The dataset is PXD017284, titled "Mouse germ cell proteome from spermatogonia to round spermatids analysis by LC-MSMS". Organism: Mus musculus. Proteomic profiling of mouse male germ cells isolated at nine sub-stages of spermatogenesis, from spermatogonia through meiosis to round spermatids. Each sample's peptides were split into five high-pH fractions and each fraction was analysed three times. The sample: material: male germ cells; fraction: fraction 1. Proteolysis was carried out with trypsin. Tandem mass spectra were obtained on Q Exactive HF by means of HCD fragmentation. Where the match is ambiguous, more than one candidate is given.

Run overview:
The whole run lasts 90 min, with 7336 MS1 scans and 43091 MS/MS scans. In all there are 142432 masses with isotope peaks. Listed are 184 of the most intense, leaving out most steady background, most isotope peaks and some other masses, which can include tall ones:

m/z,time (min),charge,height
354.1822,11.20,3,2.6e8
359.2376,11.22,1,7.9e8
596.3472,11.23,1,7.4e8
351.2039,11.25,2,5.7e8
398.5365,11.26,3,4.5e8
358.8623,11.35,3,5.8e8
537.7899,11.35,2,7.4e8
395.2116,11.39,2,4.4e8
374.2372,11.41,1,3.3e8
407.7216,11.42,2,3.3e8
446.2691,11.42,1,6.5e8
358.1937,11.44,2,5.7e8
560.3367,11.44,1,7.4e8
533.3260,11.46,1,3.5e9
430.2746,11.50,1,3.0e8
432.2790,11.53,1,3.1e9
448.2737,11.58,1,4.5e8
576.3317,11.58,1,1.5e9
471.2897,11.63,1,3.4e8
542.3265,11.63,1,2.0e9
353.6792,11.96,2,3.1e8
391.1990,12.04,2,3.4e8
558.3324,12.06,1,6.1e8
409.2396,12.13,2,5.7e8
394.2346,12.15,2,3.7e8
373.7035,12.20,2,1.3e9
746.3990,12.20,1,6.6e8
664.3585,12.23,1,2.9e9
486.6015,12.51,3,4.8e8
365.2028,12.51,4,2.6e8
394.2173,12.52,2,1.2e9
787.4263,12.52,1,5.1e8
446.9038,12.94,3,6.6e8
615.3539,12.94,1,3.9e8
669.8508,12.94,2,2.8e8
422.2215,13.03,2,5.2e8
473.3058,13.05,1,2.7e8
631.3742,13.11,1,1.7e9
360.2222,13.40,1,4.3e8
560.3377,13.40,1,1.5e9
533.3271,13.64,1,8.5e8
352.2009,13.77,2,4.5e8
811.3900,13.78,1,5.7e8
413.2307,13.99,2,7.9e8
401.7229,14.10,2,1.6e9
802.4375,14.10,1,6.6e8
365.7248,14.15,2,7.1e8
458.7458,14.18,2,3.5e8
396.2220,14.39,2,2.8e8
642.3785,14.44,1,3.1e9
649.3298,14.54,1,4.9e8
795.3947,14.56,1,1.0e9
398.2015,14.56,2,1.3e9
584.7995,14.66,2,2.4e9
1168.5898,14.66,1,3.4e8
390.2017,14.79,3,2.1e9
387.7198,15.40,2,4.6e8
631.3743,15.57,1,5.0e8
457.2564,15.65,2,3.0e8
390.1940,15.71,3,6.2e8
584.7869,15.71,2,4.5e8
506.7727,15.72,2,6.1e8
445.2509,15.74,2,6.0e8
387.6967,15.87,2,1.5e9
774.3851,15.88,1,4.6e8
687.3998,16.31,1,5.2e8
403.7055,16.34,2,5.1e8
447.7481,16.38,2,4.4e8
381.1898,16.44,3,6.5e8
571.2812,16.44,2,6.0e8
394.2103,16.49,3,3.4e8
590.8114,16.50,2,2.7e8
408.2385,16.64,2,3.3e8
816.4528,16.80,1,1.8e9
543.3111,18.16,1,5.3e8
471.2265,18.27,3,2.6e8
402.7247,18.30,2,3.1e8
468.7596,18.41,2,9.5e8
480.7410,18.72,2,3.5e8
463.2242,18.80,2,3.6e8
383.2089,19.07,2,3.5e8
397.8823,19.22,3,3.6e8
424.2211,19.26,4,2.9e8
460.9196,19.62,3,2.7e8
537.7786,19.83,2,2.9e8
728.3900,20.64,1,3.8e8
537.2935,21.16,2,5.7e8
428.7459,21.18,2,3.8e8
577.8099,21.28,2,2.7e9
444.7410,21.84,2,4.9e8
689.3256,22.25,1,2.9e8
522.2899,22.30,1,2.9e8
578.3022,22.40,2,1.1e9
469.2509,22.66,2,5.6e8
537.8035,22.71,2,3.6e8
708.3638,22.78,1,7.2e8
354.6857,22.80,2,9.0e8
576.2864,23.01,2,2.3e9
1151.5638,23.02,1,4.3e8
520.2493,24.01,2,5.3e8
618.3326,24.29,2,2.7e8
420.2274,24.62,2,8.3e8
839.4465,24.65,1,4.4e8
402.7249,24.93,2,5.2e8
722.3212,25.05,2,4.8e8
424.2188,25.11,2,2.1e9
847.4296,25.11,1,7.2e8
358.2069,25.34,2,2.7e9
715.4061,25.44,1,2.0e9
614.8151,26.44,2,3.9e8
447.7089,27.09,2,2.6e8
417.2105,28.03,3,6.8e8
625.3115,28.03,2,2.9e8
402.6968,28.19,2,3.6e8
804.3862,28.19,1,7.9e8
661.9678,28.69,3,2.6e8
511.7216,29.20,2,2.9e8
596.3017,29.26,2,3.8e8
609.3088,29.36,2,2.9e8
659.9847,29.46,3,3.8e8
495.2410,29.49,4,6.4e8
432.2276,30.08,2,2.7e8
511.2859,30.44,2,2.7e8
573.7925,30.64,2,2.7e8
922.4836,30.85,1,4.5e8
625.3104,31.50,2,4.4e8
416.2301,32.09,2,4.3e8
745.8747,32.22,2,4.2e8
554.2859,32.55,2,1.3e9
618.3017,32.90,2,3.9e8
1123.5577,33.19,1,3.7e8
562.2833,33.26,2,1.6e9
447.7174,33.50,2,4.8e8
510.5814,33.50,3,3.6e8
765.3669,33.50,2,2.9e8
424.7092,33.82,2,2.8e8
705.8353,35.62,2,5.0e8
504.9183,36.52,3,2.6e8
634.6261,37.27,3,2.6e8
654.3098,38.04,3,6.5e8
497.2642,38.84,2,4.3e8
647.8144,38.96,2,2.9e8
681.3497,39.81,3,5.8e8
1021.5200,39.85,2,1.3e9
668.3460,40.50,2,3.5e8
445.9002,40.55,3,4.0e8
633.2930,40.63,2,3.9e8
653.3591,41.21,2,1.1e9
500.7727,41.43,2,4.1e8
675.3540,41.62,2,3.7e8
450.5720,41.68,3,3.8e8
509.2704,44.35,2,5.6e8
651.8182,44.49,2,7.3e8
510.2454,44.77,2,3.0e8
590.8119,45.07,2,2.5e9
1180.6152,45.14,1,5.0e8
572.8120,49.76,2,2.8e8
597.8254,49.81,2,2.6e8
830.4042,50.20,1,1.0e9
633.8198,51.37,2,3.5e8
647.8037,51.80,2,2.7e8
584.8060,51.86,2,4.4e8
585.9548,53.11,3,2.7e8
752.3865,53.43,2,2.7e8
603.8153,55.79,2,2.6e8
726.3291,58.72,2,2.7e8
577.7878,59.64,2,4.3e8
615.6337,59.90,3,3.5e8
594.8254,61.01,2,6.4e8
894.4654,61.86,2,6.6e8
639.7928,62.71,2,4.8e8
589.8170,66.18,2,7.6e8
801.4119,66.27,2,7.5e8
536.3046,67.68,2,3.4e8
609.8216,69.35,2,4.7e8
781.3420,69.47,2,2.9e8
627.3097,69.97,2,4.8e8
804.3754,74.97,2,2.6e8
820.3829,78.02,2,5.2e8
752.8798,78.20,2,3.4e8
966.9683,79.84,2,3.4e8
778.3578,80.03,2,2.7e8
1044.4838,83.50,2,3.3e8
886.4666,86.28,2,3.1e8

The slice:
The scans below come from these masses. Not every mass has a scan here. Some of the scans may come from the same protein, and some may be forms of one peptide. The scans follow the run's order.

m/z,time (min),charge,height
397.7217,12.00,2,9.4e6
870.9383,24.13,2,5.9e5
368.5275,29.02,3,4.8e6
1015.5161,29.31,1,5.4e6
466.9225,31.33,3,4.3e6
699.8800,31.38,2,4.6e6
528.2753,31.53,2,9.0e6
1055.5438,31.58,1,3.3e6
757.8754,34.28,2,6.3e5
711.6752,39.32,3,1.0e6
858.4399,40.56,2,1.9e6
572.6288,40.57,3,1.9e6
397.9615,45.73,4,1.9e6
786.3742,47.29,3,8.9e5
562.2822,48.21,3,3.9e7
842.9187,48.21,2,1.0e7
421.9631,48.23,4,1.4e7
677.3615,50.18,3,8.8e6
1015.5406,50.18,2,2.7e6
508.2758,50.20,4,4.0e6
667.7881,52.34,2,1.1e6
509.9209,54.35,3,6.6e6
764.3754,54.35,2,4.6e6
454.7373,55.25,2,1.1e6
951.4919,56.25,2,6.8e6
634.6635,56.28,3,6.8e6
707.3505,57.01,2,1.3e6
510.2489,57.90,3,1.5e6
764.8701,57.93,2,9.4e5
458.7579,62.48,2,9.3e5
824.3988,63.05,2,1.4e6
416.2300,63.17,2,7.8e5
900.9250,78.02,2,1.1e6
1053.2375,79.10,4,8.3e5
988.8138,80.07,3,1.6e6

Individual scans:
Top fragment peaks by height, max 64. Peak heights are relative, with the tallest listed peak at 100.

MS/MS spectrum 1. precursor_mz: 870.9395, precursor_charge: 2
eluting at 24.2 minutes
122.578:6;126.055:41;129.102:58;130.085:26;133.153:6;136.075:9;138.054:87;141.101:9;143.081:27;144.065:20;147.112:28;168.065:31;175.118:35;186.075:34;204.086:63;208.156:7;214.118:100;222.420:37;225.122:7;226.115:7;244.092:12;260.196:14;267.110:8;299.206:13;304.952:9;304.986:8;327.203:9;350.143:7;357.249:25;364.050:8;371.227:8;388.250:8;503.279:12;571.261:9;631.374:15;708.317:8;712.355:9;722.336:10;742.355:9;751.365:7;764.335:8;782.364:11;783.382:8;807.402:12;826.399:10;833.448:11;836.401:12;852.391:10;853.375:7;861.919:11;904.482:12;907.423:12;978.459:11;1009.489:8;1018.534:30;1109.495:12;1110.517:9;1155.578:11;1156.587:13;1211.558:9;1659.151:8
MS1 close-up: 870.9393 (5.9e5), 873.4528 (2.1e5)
Peak annotations: {"147.112": "y1 +K", "260.196": "y2 +L", "388.250": "y3 +Q", "503.279": "y4 +D", "631.374": "y5 +K", "833.448": "y7 +AM", "904.482": "y8 +A", "1018.534": "y9 +N", "1155.578": "y10 +H", "143.081": "b2 +AA", "214.118": "b3 +A", "327.203": "b4 +L", "722.336": "b7 +EEH", "836.401": "b8 +N", "907.423": "b9 +A", "978.459": "b10 +A", "1109.495": "b11 +M", "129.102": "y1-H2O", "130.085": "y1-NH3", "371.227": "y3-NH3", "826.399": "y15-NH3²⁺", "299.206": "a4", "861.919": "precursor-NH3²⁺", "1156.587": "y10 iso1"}
Plausible peptides: {"AAALEEHNAAMKDQLK via the M+1 peak": 0.99}
From: Hamartin (Tsc1, Q9EP53)

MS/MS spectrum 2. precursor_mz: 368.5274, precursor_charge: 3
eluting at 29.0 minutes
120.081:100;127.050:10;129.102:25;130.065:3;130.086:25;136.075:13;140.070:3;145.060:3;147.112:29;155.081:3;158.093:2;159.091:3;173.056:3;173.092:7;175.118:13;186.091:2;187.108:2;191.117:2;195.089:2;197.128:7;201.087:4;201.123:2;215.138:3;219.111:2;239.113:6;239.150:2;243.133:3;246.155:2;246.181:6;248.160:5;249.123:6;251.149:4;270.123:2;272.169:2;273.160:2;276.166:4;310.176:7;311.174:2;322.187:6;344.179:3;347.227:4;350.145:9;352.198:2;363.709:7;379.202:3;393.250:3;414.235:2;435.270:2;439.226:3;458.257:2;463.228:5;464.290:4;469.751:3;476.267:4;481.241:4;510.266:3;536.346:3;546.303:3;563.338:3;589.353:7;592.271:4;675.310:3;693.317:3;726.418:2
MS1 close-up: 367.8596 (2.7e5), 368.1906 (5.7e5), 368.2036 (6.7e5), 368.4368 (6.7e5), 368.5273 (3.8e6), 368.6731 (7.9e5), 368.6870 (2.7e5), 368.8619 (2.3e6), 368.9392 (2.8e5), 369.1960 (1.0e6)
Peak annotations: {"147.112": "y1 +K", "246.181": "y2 +V", "347.227": "y3 +T", "476.267": "y4 +E", "589.353": "y5 +L", "726.418": "y6 +H", "363.709": "y6²⁺", "414.235": "y7²⁺ +T", "129.102": "y1-H2O", "130.086": "y1-NH3", "458.257": "y4-H2O", "469.751": "y8-H2O²⁺", "249.123": "a2", "201.123": "internal TV", "215.138": "internal LE-CO", "239.113": "internal TH", "243.133": "internal LE", "251.149": "internal HL", "344.179": "internal LET", "352.198": "internal THL", "481.241": "internal ETHL", "120.081": "immonium F"}
Plausible peptides: {"FETHLETVK": 0.99}
From: HAUS augmin-like complex subunit 2 (Haus2, Q9CQS9)

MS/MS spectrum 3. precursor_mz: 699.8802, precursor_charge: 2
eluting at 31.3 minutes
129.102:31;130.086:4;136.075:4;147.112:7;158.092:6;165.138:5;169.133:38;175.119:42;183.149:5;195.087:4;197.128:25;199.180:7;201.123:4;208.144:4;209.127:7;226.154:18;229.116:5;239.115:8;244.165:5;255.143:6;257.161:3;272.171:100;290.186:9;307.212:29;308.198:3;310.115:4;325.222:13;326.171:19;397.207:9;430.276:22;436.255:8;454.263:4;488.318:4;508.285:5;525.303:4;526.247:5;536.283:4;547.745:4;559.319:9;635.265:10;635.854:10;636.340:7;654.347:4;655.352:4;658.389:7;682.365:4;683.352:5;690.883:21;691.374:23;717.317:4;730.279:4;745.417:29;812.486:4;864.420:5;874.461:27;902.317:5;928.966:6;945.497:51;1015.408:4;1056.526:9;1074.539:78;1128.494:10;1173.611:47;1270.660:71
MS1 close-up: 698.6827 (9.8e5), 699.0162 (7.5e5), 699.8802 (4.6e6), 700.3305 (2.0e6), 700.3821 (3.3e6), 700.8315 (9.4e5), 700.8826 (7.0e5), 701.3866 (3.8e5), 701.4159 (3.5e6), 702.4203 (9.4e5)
Peak annotations: {"175.119": "y1 +R", "430.276": "y4 +GVV", "559.319": "y5 +E", "658.389": "y6 +V", "745.417": "y7 +S", "874.461": "y8 +E", "945.497": "y9 +A", "1074.539": "y10 +E", "1173.611": "y11 +V", "1270.660": "y12 +P", "226.154": "b2 +KP", "325.222": "b3 +V", "454.263": "b4 +E", "525.303": "b5 +A", "654.347": "b6 +E", "158.092": "y1-NH3", "257.161": "y2-NH3", "1056.526": "y10-H2O", "208.144": "b2-H2O", "209.127": "b2-NH3", "307.212": "b3-H2O", "308.198": "b3-NH3", "436.255": "b4-H2O", "636.340": "b6-H2O", "690.883": "precursor-H2O²⁺", "691.374": "precursor-NH3²⁺", "169.133": "internal PV-CO", "197.128": "internal PV", "201.123": "internal VE-CO", "229.116": "internal VE", "326.171": "internal PVE", "397.207": "internal PVEA", "526.247": "internal PVEAE"}
Plausible peptides: {"KPVEAESVEGVVR": 0.99}
From: Integrator complex subunit 4 (Ints4, Q8CIM8)

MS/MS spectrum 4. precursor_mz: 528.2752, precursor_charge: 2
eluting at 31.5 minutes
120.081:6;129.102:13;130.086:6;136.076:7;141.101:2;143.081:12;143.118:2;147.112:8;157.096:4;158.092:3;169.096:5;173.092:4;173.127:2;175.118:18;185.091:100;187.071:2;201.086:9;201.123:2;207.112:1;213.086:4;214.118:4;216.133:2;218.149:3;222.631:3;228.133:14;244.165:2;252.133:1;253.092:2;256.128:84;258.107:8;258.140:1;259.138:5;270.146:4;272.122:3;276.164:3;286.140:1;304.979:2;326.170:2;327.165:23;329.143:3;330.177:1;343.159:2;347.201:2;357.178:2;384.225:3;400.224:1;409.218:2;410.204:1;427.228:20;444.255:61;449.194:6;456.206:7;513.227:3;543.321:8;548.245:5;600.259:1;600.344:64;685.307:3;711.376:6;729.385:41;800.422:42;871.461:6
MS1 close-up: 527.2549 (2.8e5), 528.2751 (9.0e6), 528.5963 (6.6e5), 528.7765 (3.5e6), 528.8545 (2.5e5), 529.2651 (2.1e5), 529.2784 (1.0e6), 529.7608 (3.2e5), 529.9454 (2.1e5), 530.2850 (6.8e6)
Peak annotations: {"175.118": "y1 +R", "276.164": "y2 +T", "347.201": "y3 +A", "444.255": "y4 +P", "543.321": "y5 +V", "600.344": "y6 +G", "729.385": "y7 +E", "800.422": "y8 +A", "871.461": "y9 +A", "185.091": "b2 +(ac)-AA", "256.128": "b3 +A", "327.165": "b4 +A", "456.206": "b5 +E", "513.227": "b6 +G", "158.092": "y1-NH3", "259.138": "y2-NH3", "330.177": "y3-NH3", "427.228": "y4-NH3", "711.376": "y7-H2O", "157.096": "a2", "228.133": "a3", "141.101": "internal PA-CO", "143.081": "internal AA", "169.096": "internal PA", "173.092": "internal AT", "187.071": "internal EG", "201.086": "internal AE", "214.118": "internal AAA", "252.133": "internal PAT-H2O", "258.107": "internal AEG", "270.146": "internal PAT", "272.122": "internal AAE", "286.140": "internal EGV", "329.143": "internal AAEG", "343.159": "internal AAAE", "357.178": "internal AEGV"}
Plausible peptides: {"(ac)-AAAAEGVPATR": 0.99}
From: Biogenesis of lysosome-related organelles complex 1 subunit 2 (Bloc1s2, Q9CWG9)

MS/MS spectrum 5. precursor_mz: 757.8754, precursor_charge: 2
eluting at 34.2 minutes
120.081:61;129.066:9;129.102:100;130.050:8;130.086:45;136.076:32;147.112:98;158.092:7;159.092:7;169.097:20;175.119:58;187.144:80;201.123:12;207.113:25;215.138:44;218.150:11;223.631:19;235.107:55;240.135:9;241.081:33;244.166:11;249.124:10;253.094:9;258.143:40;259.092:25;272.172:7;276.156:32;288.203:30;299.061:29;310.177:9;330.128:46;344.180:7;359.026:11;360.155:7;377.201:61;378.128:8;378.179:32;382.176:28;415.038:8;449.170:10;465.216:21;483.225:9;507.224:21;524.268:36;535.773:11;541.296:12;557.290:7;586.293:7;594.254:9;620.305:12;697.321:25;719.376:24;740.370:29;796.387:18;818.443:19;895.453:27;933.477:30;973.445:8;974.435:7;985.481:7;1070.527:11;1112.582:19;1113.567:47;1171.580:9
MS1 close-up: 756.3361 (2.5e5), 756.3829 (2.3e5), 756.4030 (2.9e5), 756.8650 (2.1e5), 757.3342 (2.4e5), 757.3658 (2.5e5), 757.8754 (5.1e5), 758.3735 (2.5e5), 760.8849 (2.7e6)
Peak annotations: {"147.112": "y1 +K", "218.150": "y2 +A", "378.179": "y3 +C(cam)", "507.224": "y4 +E", "620.305": "y5 +I", "719.376": "y6 +V", "818.443": "y7 +V", "933.477": "y8 +D", "1070.527": "y9 +H", "535.773": "y9²⁺", "1171.580": "y10 +T", "586.293": "y10²⁺", "215.138": "b2 +TL", "344.180": "b3 +E", "697.321": "b6 +THD", "796.387": "b7 +V", "895.453": "b8 +V", "129.102": "y1-H2O", "130.086": "y1-NH3", "201.123": "y2-NH3", "187.144": "a2"}
Plausible peptides: {"TLETHDVVIEC(cam)AK": 0.99}
From: Hamartin (Tsc1, Q9EP53)

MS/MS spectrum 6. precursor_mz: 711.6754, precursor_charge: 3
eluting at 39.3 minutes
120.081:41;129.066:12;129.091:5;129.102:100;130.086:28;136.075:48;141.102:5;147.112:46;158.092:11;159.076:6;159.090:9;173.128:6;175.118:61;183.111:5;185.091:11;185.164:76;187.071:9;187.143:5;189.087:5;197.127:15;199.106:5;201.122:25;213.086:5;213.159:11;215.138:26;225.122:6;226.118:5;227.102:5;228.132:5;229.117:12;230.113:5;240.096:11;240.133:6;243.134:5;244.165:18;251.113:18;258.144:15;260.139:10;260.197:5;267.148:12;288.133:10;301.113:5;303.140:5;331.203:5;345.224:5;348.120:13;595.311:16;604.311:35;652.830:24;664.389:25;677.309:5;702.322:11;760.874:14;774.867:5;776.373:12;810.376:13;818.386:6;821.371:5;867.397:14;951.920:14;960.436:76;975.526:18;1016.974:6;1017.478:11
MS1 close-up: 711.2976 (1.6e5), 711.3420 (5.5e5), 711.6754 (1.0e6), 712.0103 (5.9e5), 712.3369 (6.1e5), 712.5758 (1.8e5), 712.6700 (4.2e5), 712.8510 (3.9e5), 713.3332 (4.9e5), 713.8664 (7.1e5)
Peak annotations: {"175.118": "y1 +R", "331.203": "y3 +VG", "776.373": "y6 +C(cam)WV", "595.311": "y9²⁺ +RKE", "652.830": "y10²⁺ +D", "774.867": "y12²⁺ +ED", "810.376": "y13²⁺ +A", "867.397": "y14²⁺ +N", "960.436": "y16²⁺ +GE", "1016.974": "y17²⁺ +I", "213.159": "b2 +VI", "158.092": "y1-NH3", "951.920": "y16-NH3²⁺", "185.164": "a2", "301.113": "internal GEN", "159.090": "immonium W", "1017.478": "y17²⁺ iso1"}
Plausible peptides: {"VIGENAEDDRKEC(cam)WVVGR via the M+1 peak": 0.99}
From: Valine--tRNA ligase, mitochondrial (Vars2, Q3U2A8)

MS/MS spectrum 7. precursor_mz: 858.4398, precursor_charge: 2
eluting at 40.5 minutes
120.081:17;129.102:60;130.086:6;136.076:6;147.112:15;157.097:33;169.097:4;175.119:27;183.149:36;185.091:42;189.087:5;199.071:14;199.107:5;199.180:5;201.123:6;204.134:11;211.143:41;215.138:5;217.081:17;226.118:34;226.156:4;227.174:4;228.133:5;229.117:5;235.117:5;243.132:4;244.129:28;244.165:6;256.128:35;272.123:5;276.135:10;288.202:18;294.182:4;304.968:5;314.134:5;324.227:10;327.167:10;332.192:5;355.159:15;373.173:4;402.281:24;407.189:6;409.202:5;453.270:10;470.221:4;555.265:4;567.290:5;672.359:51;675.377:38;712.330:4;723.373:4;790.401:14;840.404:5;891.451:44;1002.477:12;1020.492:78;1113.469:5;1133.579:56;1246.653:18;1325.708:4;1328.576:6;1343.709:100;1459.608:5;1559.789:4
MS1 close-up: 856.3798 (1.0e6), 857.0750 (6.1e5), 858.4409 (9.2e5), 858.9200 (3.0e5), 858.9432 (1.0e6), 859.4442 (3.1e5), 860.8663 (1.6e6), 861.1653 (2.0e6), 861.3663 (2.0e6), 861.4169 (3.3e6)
Peak annotations: {"175.119": "y1 +R", "402.281": "y3 +KV", "675.377": "y6 +TGD", "790.401": "y7 +D", "891.451": "y8 +T", "1020.492": "y9 +E", "1133.579": "y10 +L", "567.290": "y10²⁺", "1246.653": "y11 +L", "1343.709": "y12 +P", "672.359": "y12²⁺", "1559.789": "y14 +SE", "157.097": "b2 +GV", "244.129": "b3 +S", "373.173": "b4 +E", "470.221": "b5 +P", "1002.477": "y9-H2O", "1325.708": "y12-H2O", "226.118": "b3-H2O", "355.159": "b4-H2O", "129.102": "a2", "183.149": "internal PL-CO", "189.087": "internal SE-CO", "199.071": "internal SE-H2O", "199.180": "internal LL-CO", "211.143": "internal PL", "215.138": "internal LE-CO", "217.081": "internal SE", "227.174": "internal LL", "243.132": "internal LE", "314.134": "internal SEP", "324.227": "internal PLL", "453.270": "internal EPLL"}
Plausible peptides: {"GVSEPLLETDTGDKVR": 0.99}
From: Lysosomal alpha-mannosidase (Man2b1, O09159)

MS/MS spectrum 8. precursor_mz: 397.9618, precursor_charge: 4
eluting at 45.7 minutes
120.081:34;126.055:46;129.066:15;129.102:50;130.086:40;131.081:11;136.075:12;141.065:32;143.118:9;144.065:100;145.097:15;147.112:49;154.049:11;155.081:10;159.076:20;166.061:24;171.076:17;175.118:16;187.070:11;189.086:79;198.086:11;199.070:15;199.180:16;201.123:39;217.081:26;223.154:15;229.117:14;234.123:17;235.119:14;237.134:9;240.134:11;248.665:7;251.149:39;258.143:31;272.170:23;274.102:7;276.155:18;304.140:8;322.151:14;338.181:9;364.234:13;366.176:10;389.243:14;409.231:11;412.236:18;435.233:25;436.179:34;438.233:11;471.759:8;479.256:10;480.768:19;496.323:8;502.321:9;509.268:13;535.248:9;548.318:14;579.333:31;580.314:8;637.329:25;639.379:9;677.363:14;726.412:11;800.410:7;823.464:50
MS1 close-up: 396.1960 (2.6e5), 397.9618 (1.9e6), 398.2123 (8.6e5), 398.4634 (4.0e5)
Peak annotations: {"147.112": "y1 +K", "276.155": "y2 +E", "502.321": "y4 +LI", "639.379": "y5 +H", "726.412": "y6 +S", "823.464": "y7 +P", "412.236": "y7²⁺", "480.768": "y8²⁺ +H", "217.081": "b2 +DT", "129.102": "y1-H2O", "130.086": "y1-NH3", "258.143": "y2-H2O", "471.759": "y8-H2O²⁺", "199.070": "b2-H2O", "189.086": "a2", "304.140": "internal HPS-H2O", "322.151": "internal HPS", "338.181": "internal SHL", "364.234": "internal LIH", "435.233": "internal IHPS", "479.256": "internal DLIH", "548.318": "internal PSHLI", "677.363": "internal PSHLIE"}
Plausible peptides: {"DTADLIHPSHLIEK": 0.99}
From: HAUS augmin-like complex subunit 2 (Haus2, Q9CQS9)

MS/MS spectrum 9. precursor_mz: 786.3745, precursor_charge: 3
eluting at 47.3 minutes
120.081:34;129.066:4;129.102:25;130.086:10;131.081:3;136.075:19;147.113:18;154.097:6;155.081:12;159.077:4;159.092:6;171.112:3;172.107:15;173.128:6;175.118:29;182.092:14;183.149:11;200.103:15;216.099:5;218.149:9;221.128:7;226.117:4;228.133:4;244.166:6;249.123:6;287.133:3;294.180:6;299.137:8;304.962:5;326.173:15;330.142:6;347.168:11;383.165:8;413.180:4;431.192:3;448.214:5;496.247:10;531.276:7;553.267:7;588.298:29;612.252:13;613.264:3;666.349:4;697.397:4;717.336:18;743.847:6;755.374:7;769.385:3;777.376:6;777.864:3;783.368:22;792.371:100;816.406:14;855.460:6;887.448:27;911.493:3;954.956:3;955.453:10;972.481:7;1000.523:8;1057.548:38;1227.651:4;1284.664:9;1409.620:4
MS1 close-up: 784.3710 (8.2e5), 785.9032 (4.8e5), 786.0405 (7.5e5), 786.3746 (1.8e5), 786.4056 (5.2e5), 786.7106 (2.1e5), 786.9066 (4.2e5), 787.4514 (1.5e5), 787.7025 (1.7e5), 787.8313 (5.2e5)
Peak annotations: {"175.118": "y1 +R", "972.481": "y9", "743.847": "y15²⁺", "792.371": "y16²⁺ +P", "954.956": "y19²⁺ +PID", "200.103": "b2 +QA", "347.168": "b3 +F", "448.214": "b4 +T", "955.453": "y9-NH3", "783.368": "y16-H2O²⁺", "182.092": "b2-H2O", "330.142": "b3-NH3", "431.192": "b4-NH3", "755.374": "b7-H2O", "172.107": "a2", "216.099": "internal GSA", "226.117": "internal PAG", "120.081": "immonium F"}
Plausible peptides: {"QAFTPIDPPSGSADVSPAGDRDR via the M+1 peak": 0.90}
From: Hamartin (Tsc1, Q9EP53)

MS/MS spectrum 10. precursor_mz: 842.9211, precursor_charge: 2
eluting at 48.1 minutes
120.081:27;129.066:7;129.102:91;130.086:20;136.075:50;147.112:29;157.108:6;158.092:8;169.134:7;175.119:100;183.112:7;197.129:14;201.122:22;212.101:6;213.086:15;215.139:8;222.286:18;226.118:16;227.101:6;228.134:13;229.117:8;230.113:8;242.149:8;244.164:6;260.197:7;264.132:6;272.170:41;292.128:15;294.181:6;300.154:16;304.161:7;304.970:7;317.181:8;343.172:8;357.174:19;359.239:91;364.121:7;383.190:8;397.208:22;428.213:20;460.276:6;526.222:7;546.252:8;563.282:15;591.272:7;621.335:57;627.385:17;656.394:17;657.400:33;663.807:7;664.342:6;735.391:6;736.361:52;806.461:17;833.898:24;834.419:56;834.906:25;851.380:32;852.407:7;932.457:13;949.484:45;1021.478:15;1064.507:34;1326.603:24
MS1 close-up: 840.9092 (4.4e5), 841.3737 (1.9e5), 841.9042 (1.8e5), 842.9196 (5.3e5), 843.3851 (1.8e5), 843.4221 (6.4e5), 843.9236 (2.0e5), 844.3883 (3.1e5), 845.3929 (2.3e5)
Peak annotations: {"175.119": "y1 +R", "359.239": "y3 +LA", "621.335": "y5 +FD", "736.361": "y6 +D", "851.380": "y7 +N(deam)", "343.172": "b3 +RGE", "735.391": "b7", "949.484": "b9 +VN(deam)", "1064.507": "b10 +D", "1326.603": "b12 +FD", "663.807": "b12²⁺", "157.108": "y1-H2O", "158.092": "y1-NH3", "932.457": "b9-NH3", "201.122": "internal DL-CO", "229.117": "internal DL", "300.154": "internal DLA", "120.081": "immonium F"}
Plausible peptides: {"RGEAHLAVN(deam)DFDLAR": 0.99}
From: Peptidyl-prolyl cis-trans isomerase FKBP4 (Fkbp4, P30416)

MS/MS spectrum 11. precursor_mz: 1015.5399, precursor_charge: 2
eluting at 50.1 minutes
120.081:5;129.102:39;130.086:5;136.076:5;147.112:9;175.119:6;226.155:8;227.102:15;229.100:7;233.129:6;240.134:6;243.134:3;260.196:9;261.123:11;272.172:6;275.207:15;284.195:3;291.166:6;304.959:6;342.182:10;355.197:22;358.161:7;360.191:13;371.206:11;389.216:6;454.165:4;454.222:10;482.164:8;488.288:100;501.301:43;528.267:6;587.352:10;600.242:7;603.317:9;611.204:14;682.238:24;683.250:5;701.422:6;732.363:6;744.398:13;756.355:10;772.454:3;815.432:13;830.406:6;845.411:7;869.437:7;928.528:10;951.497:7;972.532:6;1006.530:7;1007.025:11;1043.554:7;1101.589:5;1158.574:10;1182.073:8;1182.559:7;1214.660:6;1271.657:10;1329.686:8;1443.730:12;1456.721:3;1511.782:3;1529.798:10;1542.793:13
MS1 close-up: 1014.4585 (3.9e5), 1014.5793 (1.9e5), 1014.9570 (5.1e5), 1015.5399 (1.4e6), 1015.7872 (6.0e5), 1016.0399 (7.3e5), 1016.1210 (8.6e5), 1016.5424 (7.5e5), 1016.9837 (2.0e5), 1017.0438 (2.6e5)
Peak annotations: {"147.112": "y1 +K", "275.207": "y2 +K", "501.301": "y4 +PE", "701.422": "y6 +SL", "772.454": "y7 +A", "972.532": "y9 +AE", "1101.589": "y10 +E", "1214.660": "y11 +L", "1443.730": "y13 +ND", "1542.793": "y14 +V", "951.497": "y17²⁺ +PYV", "226.155": "b2 +KP", "389.216": "b3 +Y", "488.288": "b4 +V", "587.352": "b5 +V", "1529.798": "b14", "129.102": "y1-H2O", "130.086": "y1-NH3", "371.206": "b3-H2O", "1511.782": "b14-H2O", "869.437": "b16-H2O²⁺", "1006.530": "precursor-H2O²⁺", "1007.025": "precursor-NH3²⁺", "227.102": "internal PE", "233.129": "internal PY-CO", "243.134": "internal LE", "261.123": "internal PY", "355.197": "internal PEK", "358.161": "internal DLE", "360.191": "internal PYV", "136.076": "immonium Y"}
Plausible peptides: {"KPYVVNDLEAEASLPEKK": 0.99}
From: Nucleolar protein 16 (Nop16, Q9CPT5)
Probable second peptide in the scan: DGGDHEAPPGHEAGSSSGQLDDLASGASGLPR (3+), giving y1 175.119, y2 272.172, b5 482.164, b6 611.204, b7 682.238, y8 744.398, y9 815.432, y12 1158.574, y13 1271.657

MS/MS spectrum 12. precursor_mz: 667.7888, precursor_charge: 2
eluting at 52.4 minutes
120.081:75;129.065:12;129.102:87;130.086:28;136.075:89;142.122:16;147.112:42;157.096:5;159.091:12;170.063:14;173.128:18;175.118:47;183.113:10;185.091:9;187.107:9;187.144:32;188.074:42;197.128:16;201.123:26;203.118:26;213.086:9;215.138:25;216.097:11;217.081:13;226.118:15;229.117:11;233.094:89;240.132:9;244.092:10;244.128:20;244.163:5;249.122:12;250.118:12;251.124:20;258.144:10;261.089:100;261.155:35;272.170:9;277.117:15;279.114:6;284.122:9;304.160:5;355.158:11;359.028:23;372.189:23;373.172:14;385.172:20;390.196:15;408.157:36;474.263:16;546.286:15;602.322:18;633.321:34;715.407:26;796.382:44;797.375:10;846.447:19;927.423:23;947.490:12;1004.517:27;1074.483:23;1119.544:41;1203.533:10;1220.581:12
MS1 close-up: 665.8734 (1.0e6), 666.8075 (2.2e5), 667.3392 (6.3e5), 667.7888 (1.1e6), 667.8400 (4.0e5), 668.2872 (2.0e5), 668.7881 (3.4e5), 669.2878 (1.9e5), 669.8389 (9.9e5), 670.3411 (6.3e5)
Peak annotations: {"147.112": "y1 +K", "261.155": "y2 +N", "390.196": "y3 +E", "546.286": "y5 +GV", "633.321": "y6 +S", "796.382": "y7 +Y", "927.423": "y8 +M", "1074.483": "y9 +F", "1203.533": "y10 +E", "261.089": "b2 +ME", "408.157": "b3 +F", "129.102": "y1-H2O", "130.086": "y1-NH3", "244.128": "y2-NH3", "372.189": "y3-H2O", "373.172": "y3-NH3", "233.094": "a2", "157.096": "internal GV", "201.123": "internal VE-CO", "216.097": "internal EN-CO", "229.117": "internal VE", "244.092": "internal EN", "249.122": "internal EF-CO", "277.117": "internal EF", "279.114": "internal FM", "120.081": "immonium F", "136.075": "immonium Y"}
Plausible peptides: {"MEFMYSGVENK": 0.99}
From: Integrator complex subunit 4 (Ints4, Q8CIM8)
Probable second peptide in the scan: ITDGTMLQAVER (2+), giving y1 175.118, b2 215.138, y2 304.160, y4 474.263, y5 602.322, y6 715.407, y7 846.447, y8 947.490, y9 1004.517, y10 1119.544

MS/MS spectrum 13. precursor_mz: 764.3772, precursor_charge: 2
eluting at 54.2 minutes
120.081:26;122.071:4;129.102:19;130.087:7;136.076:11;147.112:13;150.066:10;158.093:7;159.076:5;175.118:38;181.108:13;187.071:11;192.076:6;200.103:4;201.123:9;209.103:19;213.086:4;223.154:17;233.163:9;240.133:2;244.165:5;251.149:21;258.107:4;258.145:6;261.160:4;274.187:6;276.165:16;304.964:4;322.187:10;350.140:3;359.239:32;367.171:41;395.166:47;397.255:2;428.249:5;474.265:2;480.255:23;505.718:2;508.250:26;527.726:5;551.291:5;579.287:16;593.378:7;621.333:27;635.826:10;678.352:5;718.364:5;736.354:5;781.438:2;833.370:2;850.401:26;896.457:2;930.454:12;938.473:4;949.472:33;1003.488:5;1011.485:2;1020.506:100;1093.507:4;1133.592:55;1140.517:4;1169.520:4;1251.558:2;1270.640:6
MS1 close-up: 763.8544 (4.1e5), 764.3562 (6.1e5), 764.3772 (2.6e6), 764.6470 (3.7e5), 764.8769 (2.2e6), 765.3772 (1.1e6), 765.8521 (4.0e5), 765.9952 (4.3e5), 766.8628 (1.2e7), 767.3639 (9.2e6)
Against scan 10, the neutral mass is about 157.09 Da lighter. Shared peaks include that scan's y1, y3, y5 and y6. Moved by the same mass: that scan's b12 to 1169.520 (b11 here).
Peak annotations: {"175.118": "y1 +R", "359.239": "y3 +LA", "474.265": "y4 +D", "621.333": "y5 +F", "736.354": "y6 +D", "850.401": "y7 +N", "949.472": "y8 +V", "1020.506": "y9 +A", "1133.592": "y10 +L", "1270.640": "y11 +H", "635.826": "y11²⁺", "187.071": "b2 +GE", "258.107": "b3 +A", "395.166": "b4 +H", "508.250": "b5 +L", "579.287": "b6 +A", "678.352": "b7 +V", "1169.520": "b11", "158.093": "y1-NH3", "833.370": "y7-NH3", "1003.488": "y9-NH3", "159.076": "a2", "367.171": "a4", "480.255": "a5", "551.291": "a6", "181.108": "internal AH-CO", "209.103": "internal AH", "223.154": "internal HL-CO", "251.149": "internal HL", "322.187": "internal AHL", "120.081": "immonium F"}
Plausible peptides: {"GEAHLAVNDFDLAR": 0.99}
From: Peptidyl-prolyl cis-trans isomerase FKBP4 (Fkbp4, P30416)

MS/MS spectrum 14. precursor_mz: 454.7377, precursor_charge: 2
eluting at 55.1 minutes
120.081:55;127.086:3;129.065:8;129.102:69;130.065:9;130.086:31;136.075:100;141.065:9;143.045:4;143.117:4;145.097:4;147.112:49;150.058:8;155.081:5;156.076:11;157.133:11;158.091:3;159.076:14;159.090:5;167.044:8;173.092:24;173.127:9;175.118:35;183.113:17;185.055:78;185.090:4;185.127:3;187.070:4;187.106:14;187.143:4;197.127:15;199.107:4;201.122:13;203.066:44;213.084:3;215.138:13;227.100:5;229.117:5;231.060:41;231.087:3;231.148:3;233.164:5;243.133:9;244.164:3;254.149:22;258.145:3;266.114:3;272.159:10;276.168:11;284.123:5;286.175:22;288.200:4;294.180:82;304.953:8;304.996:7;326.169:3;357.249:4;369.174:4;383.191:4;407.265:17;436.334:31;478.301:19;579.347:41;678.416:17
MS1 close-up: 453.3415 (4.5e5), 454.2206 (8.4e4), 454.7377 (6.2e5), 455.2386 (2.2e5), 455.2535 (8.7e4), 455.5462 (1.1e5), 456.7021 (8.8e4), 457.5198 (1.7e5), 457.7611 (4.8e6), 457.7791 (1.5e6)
Peak annotations: {"147.112": "y1 +K", "294.180": "y2 +F", "407.265": "y3 +I", "478.301": "y4 +A", "579.347": "y5 +T", "678.416": "y6 +V", "231.060": "b2 +DD", "129.102": "y1-H2O", "130.086": "y1-NH3", "276.168": "y2-H2O", "203.066": "a2", "254.149": "internal VTA-H2O", "272.159": "internal VTA", "286.175": "internal TAI", "120.081": "immonium F"}
Plausible peptides: {"DDVTAIFK": 0.99}
From: Hamartin (Tsc1, Q9EP53)

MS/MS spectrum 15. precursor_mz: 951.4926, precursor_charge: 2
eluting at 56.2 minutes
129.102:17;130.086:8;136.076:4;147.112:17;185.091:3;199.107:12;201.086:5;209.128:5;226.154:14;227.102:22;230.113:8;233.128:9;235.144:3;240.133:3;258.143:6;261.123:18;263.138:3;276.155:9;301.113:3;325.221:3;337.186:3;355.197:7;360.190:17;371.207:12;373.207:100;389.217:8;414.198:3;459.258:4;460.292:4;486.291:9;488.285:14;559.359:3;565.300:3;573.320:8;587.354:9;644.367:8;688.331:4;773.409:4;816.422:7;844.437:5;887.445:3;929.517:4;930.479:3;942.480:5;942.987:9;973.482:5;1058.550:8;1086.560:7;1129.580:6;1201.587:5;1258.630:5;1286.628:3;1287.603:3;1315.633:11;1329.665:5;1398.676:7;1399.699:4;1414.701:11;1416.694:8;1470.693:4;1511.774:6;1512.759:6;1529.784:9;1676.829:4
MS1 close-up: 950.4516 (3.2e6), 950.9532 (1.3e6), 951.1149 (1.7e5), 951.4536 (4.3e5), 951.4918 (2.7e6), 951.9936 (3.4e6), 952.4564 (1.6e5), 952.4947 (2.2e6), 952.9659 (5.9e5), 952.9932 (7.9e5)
Relative to scan 11, the neutral mass is about 128.09 Da lighter. The peaks in common include that scan's b2, b3, b4, b5, b14 and y1. Shifted by that mass: scan 11's y4 to 373.207 (y3 here), y6 to 573.320 (y5 here), y7 to 644.367 (y6 here), y9 to 844.437 (y8 here), y10 to 973.482 (y9 here).
Peak annotations: {"147.112": "y1 +K", "276.155": "y2 +E", "373.207": "y3 +P", "486.291": "y4 +L", "573.320": "y5 +S", "644.367": "y6 +A", "773.409": "y7 +E", "844.437": "y8 +A", "973.482": "y9 +E", "1086.560": "y10 +L", "1201.587": "y11 +D", "1315.633": "y12 +N", "1414.701": "y13 +V", "1676.829": "y15 +YV", "887.445": "y16²⁺ +P", "226.154": "b2 +KP", "389.217": "b3 +Y", "488.285": "b4 +V", "587.354": "b5 +V", "816.422": "b7 +ND", "1058.550": "b9 +LE", "1129.580": "b10 +A", "565.300": "b10²⁺", "1258.630": "b11 +E", "1329.665": "b12 +A", "1416.694": "b13 +S", "1529.784": "b14 +L", "129.102": "y1-H2O", "130.086": "y1-NH3", "258.143": "y2-H2O", "355.197": "y3-H2O", "209.128": "b2-NH3", "371.207": "b3-H2O", "1398.676": "b13-H2O", "1511.774": "b14-H2O", "1512.759": "b14-NH3", "460.292": "a4", "559.359": "a5", "942.480": "precursor-H2O²⁺", "942.987": "precursor-NH3²⁺", "199.107": "internal PE-CO", "201.086": "internal EA", "227.102": "internal PE", "233.128": "internal PY-CO", "235.144": "internal YV-CO", "261.123": "internal PY", "263.138": "internal YV", "360.190": "internal PYV", "459.258": "internal PYVV", "688.331": "internal PYVVND", "136.076": "immonium Y"}
Plausible peptides: {"KPYVVNDLEAEASLPEK": 0.99}
From: Nucleolar protein 16 (Nop16, Q9CPT5)

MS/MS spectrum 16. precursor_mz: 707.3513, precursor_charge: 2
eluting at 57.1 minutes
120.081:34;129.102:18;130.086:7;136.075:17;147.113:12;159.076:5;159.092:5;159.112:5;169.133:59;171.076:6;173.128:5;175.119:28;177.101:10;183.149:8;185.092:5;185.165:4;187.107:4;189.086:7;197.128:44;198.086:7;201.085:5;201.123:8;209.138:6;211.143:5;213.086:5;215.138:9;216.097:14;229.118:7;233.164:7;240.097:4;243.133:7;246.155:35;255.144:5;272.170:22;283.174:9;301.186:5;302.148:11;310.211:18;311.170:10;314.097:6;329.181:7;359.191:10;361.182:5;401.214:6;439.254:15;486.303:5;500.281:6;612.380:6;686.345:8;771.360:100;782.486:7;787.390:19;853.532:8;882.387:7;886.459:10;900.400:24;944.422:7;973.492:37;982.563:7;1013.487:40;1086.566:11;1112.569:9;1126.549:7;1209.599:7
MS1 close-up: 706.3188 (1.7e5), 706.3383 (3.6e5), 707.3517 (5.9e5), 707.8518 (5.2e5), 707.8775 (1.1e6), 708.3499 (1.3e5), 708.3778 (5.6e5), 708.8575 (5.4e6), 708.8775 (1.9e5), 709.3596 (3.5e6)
Peak annotations: {"175.119": "y1 +R", "246.155": "y2 +A", "361.182": "y3 +D", "771.360": "y7", "900.400": "y8 +E", "1013.487": "y9 +L", "1209.599": "y11 +PV", "302.148": "b3 +GFP", "401.214": "b4 +V", "882.387": "y8-H2O", "177.101": "a2", "310.211": "internal PVL", "439.254": "internal PVLE", "120.081": "immonium F"}
Plausible peptides: {"GFPVLEPSPEDAR": 0.99}
From: AP-5 complex subunit beta-1 (Ap5b1, Q3TAP4)

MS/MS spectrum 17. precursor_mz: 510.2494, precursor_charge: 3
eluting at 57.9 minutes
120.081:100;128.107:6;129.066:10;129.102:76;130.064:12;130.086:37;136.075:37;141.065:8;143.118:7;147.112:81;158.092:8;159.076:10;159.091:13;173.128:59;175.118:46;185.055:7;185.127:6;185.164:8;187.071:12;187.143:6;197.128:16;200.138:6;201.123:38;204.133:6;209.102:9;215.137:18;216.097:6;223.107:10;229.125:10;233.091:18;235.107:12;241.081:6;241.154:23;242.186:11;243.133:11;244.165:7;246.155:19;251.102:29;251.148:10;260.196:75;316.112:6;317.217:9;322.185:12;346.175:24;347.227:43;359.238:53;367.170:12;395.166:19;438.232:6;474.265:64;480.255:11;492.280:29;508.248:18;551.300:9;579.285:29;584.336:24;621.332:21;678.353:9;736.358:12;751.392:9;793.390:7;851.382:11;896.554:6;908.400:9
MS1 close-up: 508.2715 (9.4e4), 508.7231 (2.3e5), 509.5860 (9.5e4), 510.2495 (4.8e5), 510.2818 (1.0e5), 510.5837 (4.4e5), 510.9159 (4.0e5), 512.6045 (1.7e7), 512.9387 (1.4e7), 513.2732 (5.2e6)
Compared with scan 13, this peptide measures about 0.99 Da heavier. The peaks in common include scan 13's b5, b6, b7, y1, y3, y4, y5 and y6. Shifted by that mass: scan 13's y7 to 851.382.
Peak annotations: {"175.118": "y1 +R", "246.155": "y2 +A", "359.238": "y3 +L", "474.265": "y4 +D", "621.332": "y5 +F", "736.358": "y6 +D", "851.382": "y7 +N(deam)", "187.071": "b2 +GE", "395.166": "b4 +AH", "508.248": "b5 +L", "579.285": "b6 +A", "678.353": "b7 +V", "908.400": "b9 +N(deam)D", "158.092": "y1-NH3", "229.125": "y4-NH3²⁺", "159.076": "a2", "367.170": "a4", "480.255": "a5", "322.185": "internal AHL", "120.081": "immonium F"}
Plausible peptides: {"GEAHLAVN(deam)DFDLAR": 0.99}
From: Peptidyl-prolyl cis-trans isomerase FKBP4 (Fkbp4, P30416)

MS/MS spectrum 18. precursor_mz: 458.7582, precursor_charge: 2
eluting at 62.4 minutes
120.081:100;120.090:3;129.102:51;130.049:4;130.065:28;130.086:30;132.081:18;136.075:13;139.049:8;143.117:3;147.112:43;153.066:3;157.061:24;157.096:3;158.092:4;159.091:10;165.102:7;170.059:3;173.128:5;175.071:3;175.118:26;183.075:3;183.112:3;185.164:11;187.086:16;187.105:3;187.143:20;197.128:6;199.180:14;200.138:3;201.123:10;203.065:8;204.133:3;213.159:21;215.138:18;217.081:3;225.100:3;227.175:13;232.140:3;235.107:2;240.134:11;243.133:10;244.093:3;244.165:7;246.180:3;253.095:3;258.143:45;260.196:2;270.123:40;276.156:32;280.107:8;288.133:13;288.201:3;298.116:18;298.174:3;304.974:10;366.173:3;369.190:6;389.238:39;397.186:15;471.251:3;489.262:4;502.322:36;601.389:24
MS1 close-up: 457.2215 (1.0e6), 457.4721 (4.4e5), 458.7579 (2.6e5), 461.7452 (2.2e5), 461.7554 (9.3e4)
Peak annotations: {"147.112": "y1 +K", "276.156": "y2 +E", "389.238": "y3 +L", "502.322": "y4 +L", "601.389": "y5 +V", "129.102": "y1-H2O", "130.086": "y1-NH3", "258.143": "y2-H2O", "298.116": "b2-H2O", "397.186": "b3-H2O", "288.133": "a2", "159.091": "immonium W"}
Plausible peptides: {"EWVLLEK": 0.99}
From: Exportin-4 (Xpo4, Q9ESJ0)

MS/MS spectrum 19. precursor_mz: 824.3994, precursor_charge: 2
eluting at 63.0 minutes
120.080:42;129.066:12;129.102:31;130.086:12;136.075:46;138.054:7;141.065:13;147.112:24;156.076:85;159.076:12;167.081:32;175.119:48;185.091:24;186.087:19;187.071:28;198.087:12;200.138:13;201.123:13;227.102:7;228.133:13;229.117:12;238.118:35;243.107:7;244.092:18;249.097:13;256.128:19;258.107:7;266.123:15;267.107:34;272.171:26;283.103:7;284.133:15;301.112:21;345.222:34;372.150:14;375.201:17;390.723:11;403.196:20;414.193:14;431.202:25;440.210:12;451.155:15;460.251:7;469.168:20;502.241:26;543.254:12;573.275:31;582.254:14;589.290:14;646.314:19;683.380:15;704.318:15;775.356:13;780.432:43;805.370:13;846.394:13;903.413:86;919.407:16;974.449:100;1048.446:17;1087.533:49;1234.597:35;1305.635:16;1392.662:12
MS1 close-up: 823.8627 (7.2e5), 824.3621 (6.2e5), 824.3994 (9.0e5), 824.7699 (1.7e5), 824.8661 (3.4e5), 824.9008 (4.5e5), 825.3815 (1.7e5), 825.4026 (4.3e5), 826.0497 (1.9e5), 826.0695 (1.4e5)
Peak annotations: {"175.119": "y1 +R", "345.222": "y3 +LG", "460.251": "y4 +D", "589.290": "y5 +E", "646.314": "y6 +G", "775.356": "y7 +E", "846.394": "y8 +A", "903.413": "y9 +G", "974.449": "y10 +A", "1087.533": "y11 +L", "1234.597": "y12 +F", "1305.635": "y13 +A", "1392.662": "y14 +S", "159.076": "b2 +AS", "256.128": "b3 +P", "414.193": "b5 +SA", "141.065": "b2-H2O", "238.118": "b3-H2O", "543.254": "b6-H2O", "228.133": "a3", "129.066": "internal AG", "167.081": "internal SP-H2O", "185.091": "internal SP", "187.071": "internal EG", "201.123": "internal DL-CO", "229.117": "internal DL", "258.107": "internal GAE", "403.196": "internal PSAF", "120.080": "immonium F"}
Plausible peptides: {"ASPSAFLAGAEGEDLGR": 0.99}
From: AP-5 complex subunit beta-1 (Ap5b1, Q3TAP4)

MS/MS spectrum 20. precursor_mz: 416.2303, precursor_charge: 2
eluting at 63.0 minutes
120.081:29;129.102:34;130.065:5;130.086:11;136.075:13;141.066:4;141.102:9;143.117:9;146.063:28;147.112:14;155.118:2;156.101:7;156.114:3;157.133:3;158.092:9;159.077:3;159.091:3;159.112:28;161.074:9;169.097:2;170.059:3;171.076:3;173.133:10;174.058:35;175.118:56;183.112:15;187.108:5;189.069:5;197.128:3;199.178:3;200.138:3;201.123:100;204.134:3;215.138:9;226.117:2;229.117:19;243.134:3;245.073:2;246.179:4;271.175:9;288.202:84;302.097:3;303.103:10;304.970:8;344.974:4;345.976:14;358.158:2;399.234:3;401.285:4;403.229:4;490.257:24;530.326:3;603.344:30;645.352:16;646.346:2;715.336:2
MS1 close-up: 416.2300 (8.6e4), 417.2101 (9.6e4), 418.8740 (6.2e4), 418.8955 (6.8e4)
Peak annotations: {"175.118": "y1 +R", "288.202": "y2 +L", "403.229": "y3 +D", "490.257": "y4 +S", "603.344": "y5 +L", "229.117": "b2 +DL", "158.092": "y1-NH3", "271.175": "y2-NH3", "201.123": "a2"}
Plausible peptides: {"DLLSDLR": 0.90, "DIISDIR": 0.05}
Leucine and isoleucine cannot be told apart here.
From: AP-5 complex subunit beta-1 (Ap5b1, Q3TAP4) (or a close relative)

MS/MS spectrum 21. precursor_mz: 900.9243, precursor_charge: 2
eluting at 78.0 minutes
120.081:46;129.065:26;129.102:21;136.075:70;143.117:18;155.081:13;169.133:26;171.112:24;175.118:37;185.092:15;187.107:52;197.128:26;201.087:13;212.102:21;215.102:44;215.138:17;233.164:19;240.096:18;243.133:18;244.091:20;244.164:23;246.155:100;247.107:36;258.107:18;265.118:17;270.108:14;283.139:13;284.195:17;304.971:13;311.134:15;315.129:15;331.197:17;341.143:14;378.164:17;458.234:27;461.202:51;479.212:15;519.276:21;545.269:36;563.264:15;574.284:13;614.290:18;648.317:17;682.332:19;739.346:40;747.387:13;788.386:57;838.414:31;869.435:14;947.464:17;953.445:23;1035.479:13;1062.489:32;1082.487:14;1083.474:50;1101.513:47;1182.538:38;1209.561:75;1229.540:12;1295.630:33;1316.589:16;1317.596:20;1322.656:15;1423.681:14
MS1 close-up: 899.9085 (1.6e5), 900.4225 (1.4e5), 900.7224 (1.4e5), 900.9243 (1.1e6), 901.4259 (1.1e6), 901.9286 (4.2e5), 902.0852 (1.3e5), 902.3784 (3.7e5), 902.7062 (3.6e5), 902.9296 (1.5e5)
Peak annotations: {"244.164": "y2 +PK", "331.197": "y3 +S", "519.276": "y5 +ST", "648.317": "y6 +E", "747.387": "y7 +V", "947.464": "y9 +AE", "1062.489": "y10 +D", "1209.561": "y11 +F", "1423.681": "y13 +TI", "215.102": "b2 +DV", "378.164": "b3 +Y", "479.212": "b4 +T", "129.102": "y1-H2O", "461.202": "b4-H2O", "574.284": "b5-H2O", "187.107": "a2", "120.081": "immonium F", "136.075": "immonium Y"}
Plausible peptides: {"DVYTIFDAEVESTSPK": 0.99}
From: Exocyst complex component 6B (Exoc6b, A6H5Z3)

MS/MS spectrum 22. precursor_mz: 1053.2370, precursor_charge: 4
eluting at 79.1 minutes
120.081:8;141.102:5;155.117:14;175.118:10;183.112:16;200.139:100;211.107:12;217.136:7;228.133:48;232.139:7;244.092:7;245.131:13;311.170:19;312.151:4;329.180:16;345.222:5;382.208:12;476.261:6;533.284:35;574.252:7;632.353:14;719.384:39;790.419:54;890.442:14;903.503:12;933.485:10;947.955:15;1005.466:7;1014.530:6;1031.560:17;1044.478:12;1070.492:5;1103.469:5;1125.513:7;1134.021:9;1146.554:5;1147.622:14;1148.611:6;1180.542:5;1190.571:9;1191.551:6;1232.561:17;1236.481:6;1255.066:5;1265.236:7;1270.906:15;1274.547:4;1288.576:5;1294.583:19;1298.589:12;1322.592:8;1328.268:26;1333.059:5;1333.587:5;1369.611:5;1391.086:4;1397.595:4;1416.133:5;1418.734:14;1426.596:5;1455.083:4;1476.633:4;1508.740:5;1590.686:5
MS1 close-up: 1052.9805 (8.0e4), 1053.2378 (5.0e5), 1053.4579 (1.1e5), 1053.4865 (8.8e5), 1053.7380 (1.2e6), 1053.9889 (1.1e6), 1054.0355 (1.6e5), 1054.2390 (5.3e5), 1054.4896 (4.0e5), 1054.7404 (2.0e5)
Peak annotations: {"175.118": "y1 +R", "232.139": "y2 +G", "345.222": "y3 +L", "476.261": "y4 +M", "533.284": "y5 +G", "632.353": "y6 +V", "719.384": "y7 +S", "790.419": "y8 +A", "903.503": "y9 +L", "1031.560": "y10 +Q", "1508.740": "y14", "890.442": "y16²⁺ +RD", "947.955": "y17²⁺ +D", "1005.466": "y18²⁺ +D", "1134.021": "y20²⁺ +QE", "1190.571": "y21²⁺ +L", "1255.066": "y22²⁺ +E", "1298.589": "y23²⁺ +S", "1180.542": "y31³⁺", "1232.561": "y33³⁺ +GV", "1270.906": "y34³⁺ +N(deam)", "1294.583": "y35³⁺ +A", "1328.268": "y36³⁺ +T", "228.133": "b2 +NL", "329.180": "b3 +T", "1014.530": "y10-NH3", "1125.513": "y20-NH3²⁺", "211.107": "b2-NH3", "311.170": "b3-H2O", "312.151": "b3-NH3", "382.208": "b4-H2O", "200.139": "a2", "217.136": "internal ML-CO", "244.092": "internal DQ", "245.131": "internal ML", "120.081": "immonium F"}
Plausible peptides: {"NLTAN(deam)GVASREEEEISELQEDDRDQFSDQLASVGMLGR": 0.80}
From: Exportin-4 (Xpo4, Q9ESJ0), if the peptide is right

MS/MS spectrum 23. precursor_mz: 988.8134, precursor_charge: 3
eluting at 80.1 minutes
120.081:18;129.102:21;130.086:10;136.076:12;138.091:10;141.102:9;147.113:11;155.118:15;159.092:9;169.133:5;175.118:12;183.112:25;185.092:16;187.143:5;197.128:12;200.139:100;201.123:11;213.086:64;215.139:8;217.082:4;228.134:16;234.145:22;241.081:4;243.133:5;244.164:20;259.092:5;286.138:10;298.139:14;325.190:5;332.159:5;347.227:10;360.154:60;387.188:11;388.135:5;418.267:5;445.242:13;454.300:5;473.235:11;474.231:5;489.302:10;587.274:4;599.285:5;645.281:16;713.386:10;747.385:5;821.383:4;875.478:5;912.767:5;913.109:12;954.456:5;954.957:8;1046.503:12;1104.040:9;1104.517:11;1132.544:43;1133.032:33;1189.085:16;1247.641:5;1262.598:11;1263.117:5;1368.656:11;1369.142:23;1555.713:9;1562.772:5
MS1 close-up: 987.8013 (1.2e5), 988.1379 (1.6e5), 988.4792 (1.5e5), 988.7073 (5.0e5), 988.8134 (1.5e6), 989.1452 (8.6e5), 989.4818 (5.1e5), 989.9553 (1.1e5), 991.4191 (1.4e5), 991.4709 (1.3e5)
Peak annotations: {"147.113": "y1 +K", "234.145": "y2 +S", "347.227": "y3 +I", "418.267": "y4 +A", "489.302": "y5 +A", "747.385": "y7 +EE", "875.478": "y8 +K", "1247.641": "y11 +EKD", "1562.772": "y14 +DSI", "954.456": "y17²⁺ +SEE", "1046.503": "y19²⁺ +LA", "1104.040": "y20²⁺ +D", "1132.544": "y21²⁺ +G", "1189.085": "y22²⁺ +L", "1262.598": "y23²⁺ +F", "1368.656": "y25²⁺ +PD", "912.767": "y25³⁺", "228.134": "b2 +NL", "325.190": "b3 +P", "587.274": "b5 +DF", "129.102": "y1-H2O", "130.086": "y1-NH3", "201.123": "y4-NH3²⁺", "200.139": "a2", "286.138": "internal LGD", "360.154": "internal PDF", "387.188": "internal KEE", "473.235": "internal LPDF", "120.081": "immonium F", "913.109": "y25³⁺ iso1", "954.957": "y17²⁺ iso1"}
Plausible peptides: {"NLPDFLGDLASEEDSIEKDKEEAAISK via the M+1 peak": 0.99}
From: Hamartin (Tsc1, Q9EP53)

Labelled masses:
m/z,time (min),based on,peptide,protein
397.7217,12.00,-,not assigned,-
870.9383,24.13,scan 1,AAALEEHNAAMKDQLK via the M+1 peak,Tsc1
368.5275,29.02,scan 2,FETHLETVK,Haus2
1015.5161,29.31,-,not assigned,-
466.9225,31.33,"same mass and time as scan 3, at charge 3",KPVEAESVEGVVR,Ints4
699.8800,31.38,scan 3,KPVEAESVEGVVR,Ints4
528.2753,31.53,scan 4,(ac)-AAAAEGVPATR,Bloc1s2
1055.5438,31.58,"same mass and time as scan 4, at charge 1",(ac)-AAAAEGVPATR,Bloc1s2
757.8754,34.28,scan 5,TLETHDVVIEC(cam)AK,Tsc1
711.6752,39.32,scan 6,VIGENAEDDRKEC(cam)WVVGR via the M+1 peak,Vars2
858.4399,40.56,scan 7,GVSEPLLETDTGDKVR,Man2b1
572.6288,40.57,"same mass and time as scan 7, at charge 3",GVSEPLLETDTGDKVR,Man2b1
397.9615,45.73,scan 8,DTADLIHPSHLIEK,Haus2
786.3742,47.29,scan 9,QAFTPIDPPSGSADVSPAGDRDR via the M+1 peak,Tsc1
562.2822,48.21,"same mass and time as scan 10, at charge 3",RGEAHLAVN(deam)DFDLAR,Fkbp4
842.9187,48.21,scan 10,RGEAHLAVN(deam)DFDLAR,Fkbp4
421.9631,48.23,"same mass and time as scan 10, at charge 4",RGEAHLAVN(deam)DFDLAR,Fkbp4
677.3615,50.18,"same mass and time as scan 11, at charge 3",KPYVVNDLEAEASLPEKK,Nop16
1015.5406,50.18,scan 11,KPYVVNDLEAEASLPEKK,Nop16
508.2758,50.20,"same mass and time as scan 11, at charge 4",KPYVVNDLEAEASLPEKK,Nop16
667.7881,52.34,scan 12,MEFMYSGVENK,Ints4
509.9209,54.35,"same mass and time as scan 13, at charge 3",GEAHLAVNDFDLAR,Fkbp4
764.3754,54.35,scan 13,GEAHLAVNDFDLAR,Fkbp4
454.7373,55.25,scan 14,DDVTAIFK,Tsc1
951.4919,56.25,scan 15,KPYVVNDLEAEASLPEK,Nop16
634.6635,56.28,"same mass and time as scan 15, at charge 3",KPYVVNDLEAEASLPEK,Nop16
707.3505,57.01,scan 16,GFPVLEPSPEDAR,Ap5b1
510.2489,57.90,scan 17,GEAHLAVN(deam)DFDLAR,Fkbp4
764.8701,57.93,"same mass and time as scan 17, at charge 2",GEAHLAVN(deam)DFDLAR,Fkbp4
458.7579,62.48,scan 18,EWVLLEK,Xpo4
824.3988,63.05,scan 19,ASPSAFLAGAEGEDLGR,Ap5b1
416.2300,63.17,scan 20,DLLSDLR,Ap5b1 (or a close relative)
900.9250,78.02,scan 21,DVYTIFDAEVESTSPK,Exoc6b
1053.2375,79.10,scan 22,NLTAN(deam)GVASREEEEISELQEDDRDQFSDQLASVGMLGR (uncertain),"Xpo4, if the peptide is right"
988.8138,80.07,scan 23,NLPDFLGDLASEEDSIEKDKEEAAISK via the M+1 peak,Tsc1

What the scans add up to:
- Scans 1, 5, 9, 14 and 23: 5 peptides of Hamartin (Tsc1, Q9EP53). These scans cover residues 23-30, 249-261, 455-481, 547-569 and 723-738 of its 1161 residues.
- Scans 2 and 8: 2 peptides of HAUS augmin-like complex subunit 2 (Haus2, Q9CQS9). These scans cover residues 75-88 and 146-154 of its 234 residues.
- Scans 3 and 12: 2 peptides of Integrator complex subunit 4 (Ints4, Q8CIM8). These scans cover residues 63-75 and 708-718 of its 964 residues.
- Scans 10, 13 and 17: 2 peptides of Peptidyl-prolyl cis-trans isomerase FKBP4 (Fkbp4, P30416). These scans cover residues 359-373 of its 458 residues.
- Scans 11 and 15: 2 peptides of Nucleolar protein 16 (Nop16, Q9CPT5). These scans cover residues 90-107 of its 178 residues.
- Scans 16, 19 and 20: 3 peptides of AP-5 complex subunit beta-1 (Ap5b1, Q3TAP4). These scans cover residues 18-41 and 251-263 of its 876 residues. 1 of the peptides could also come from a close relative.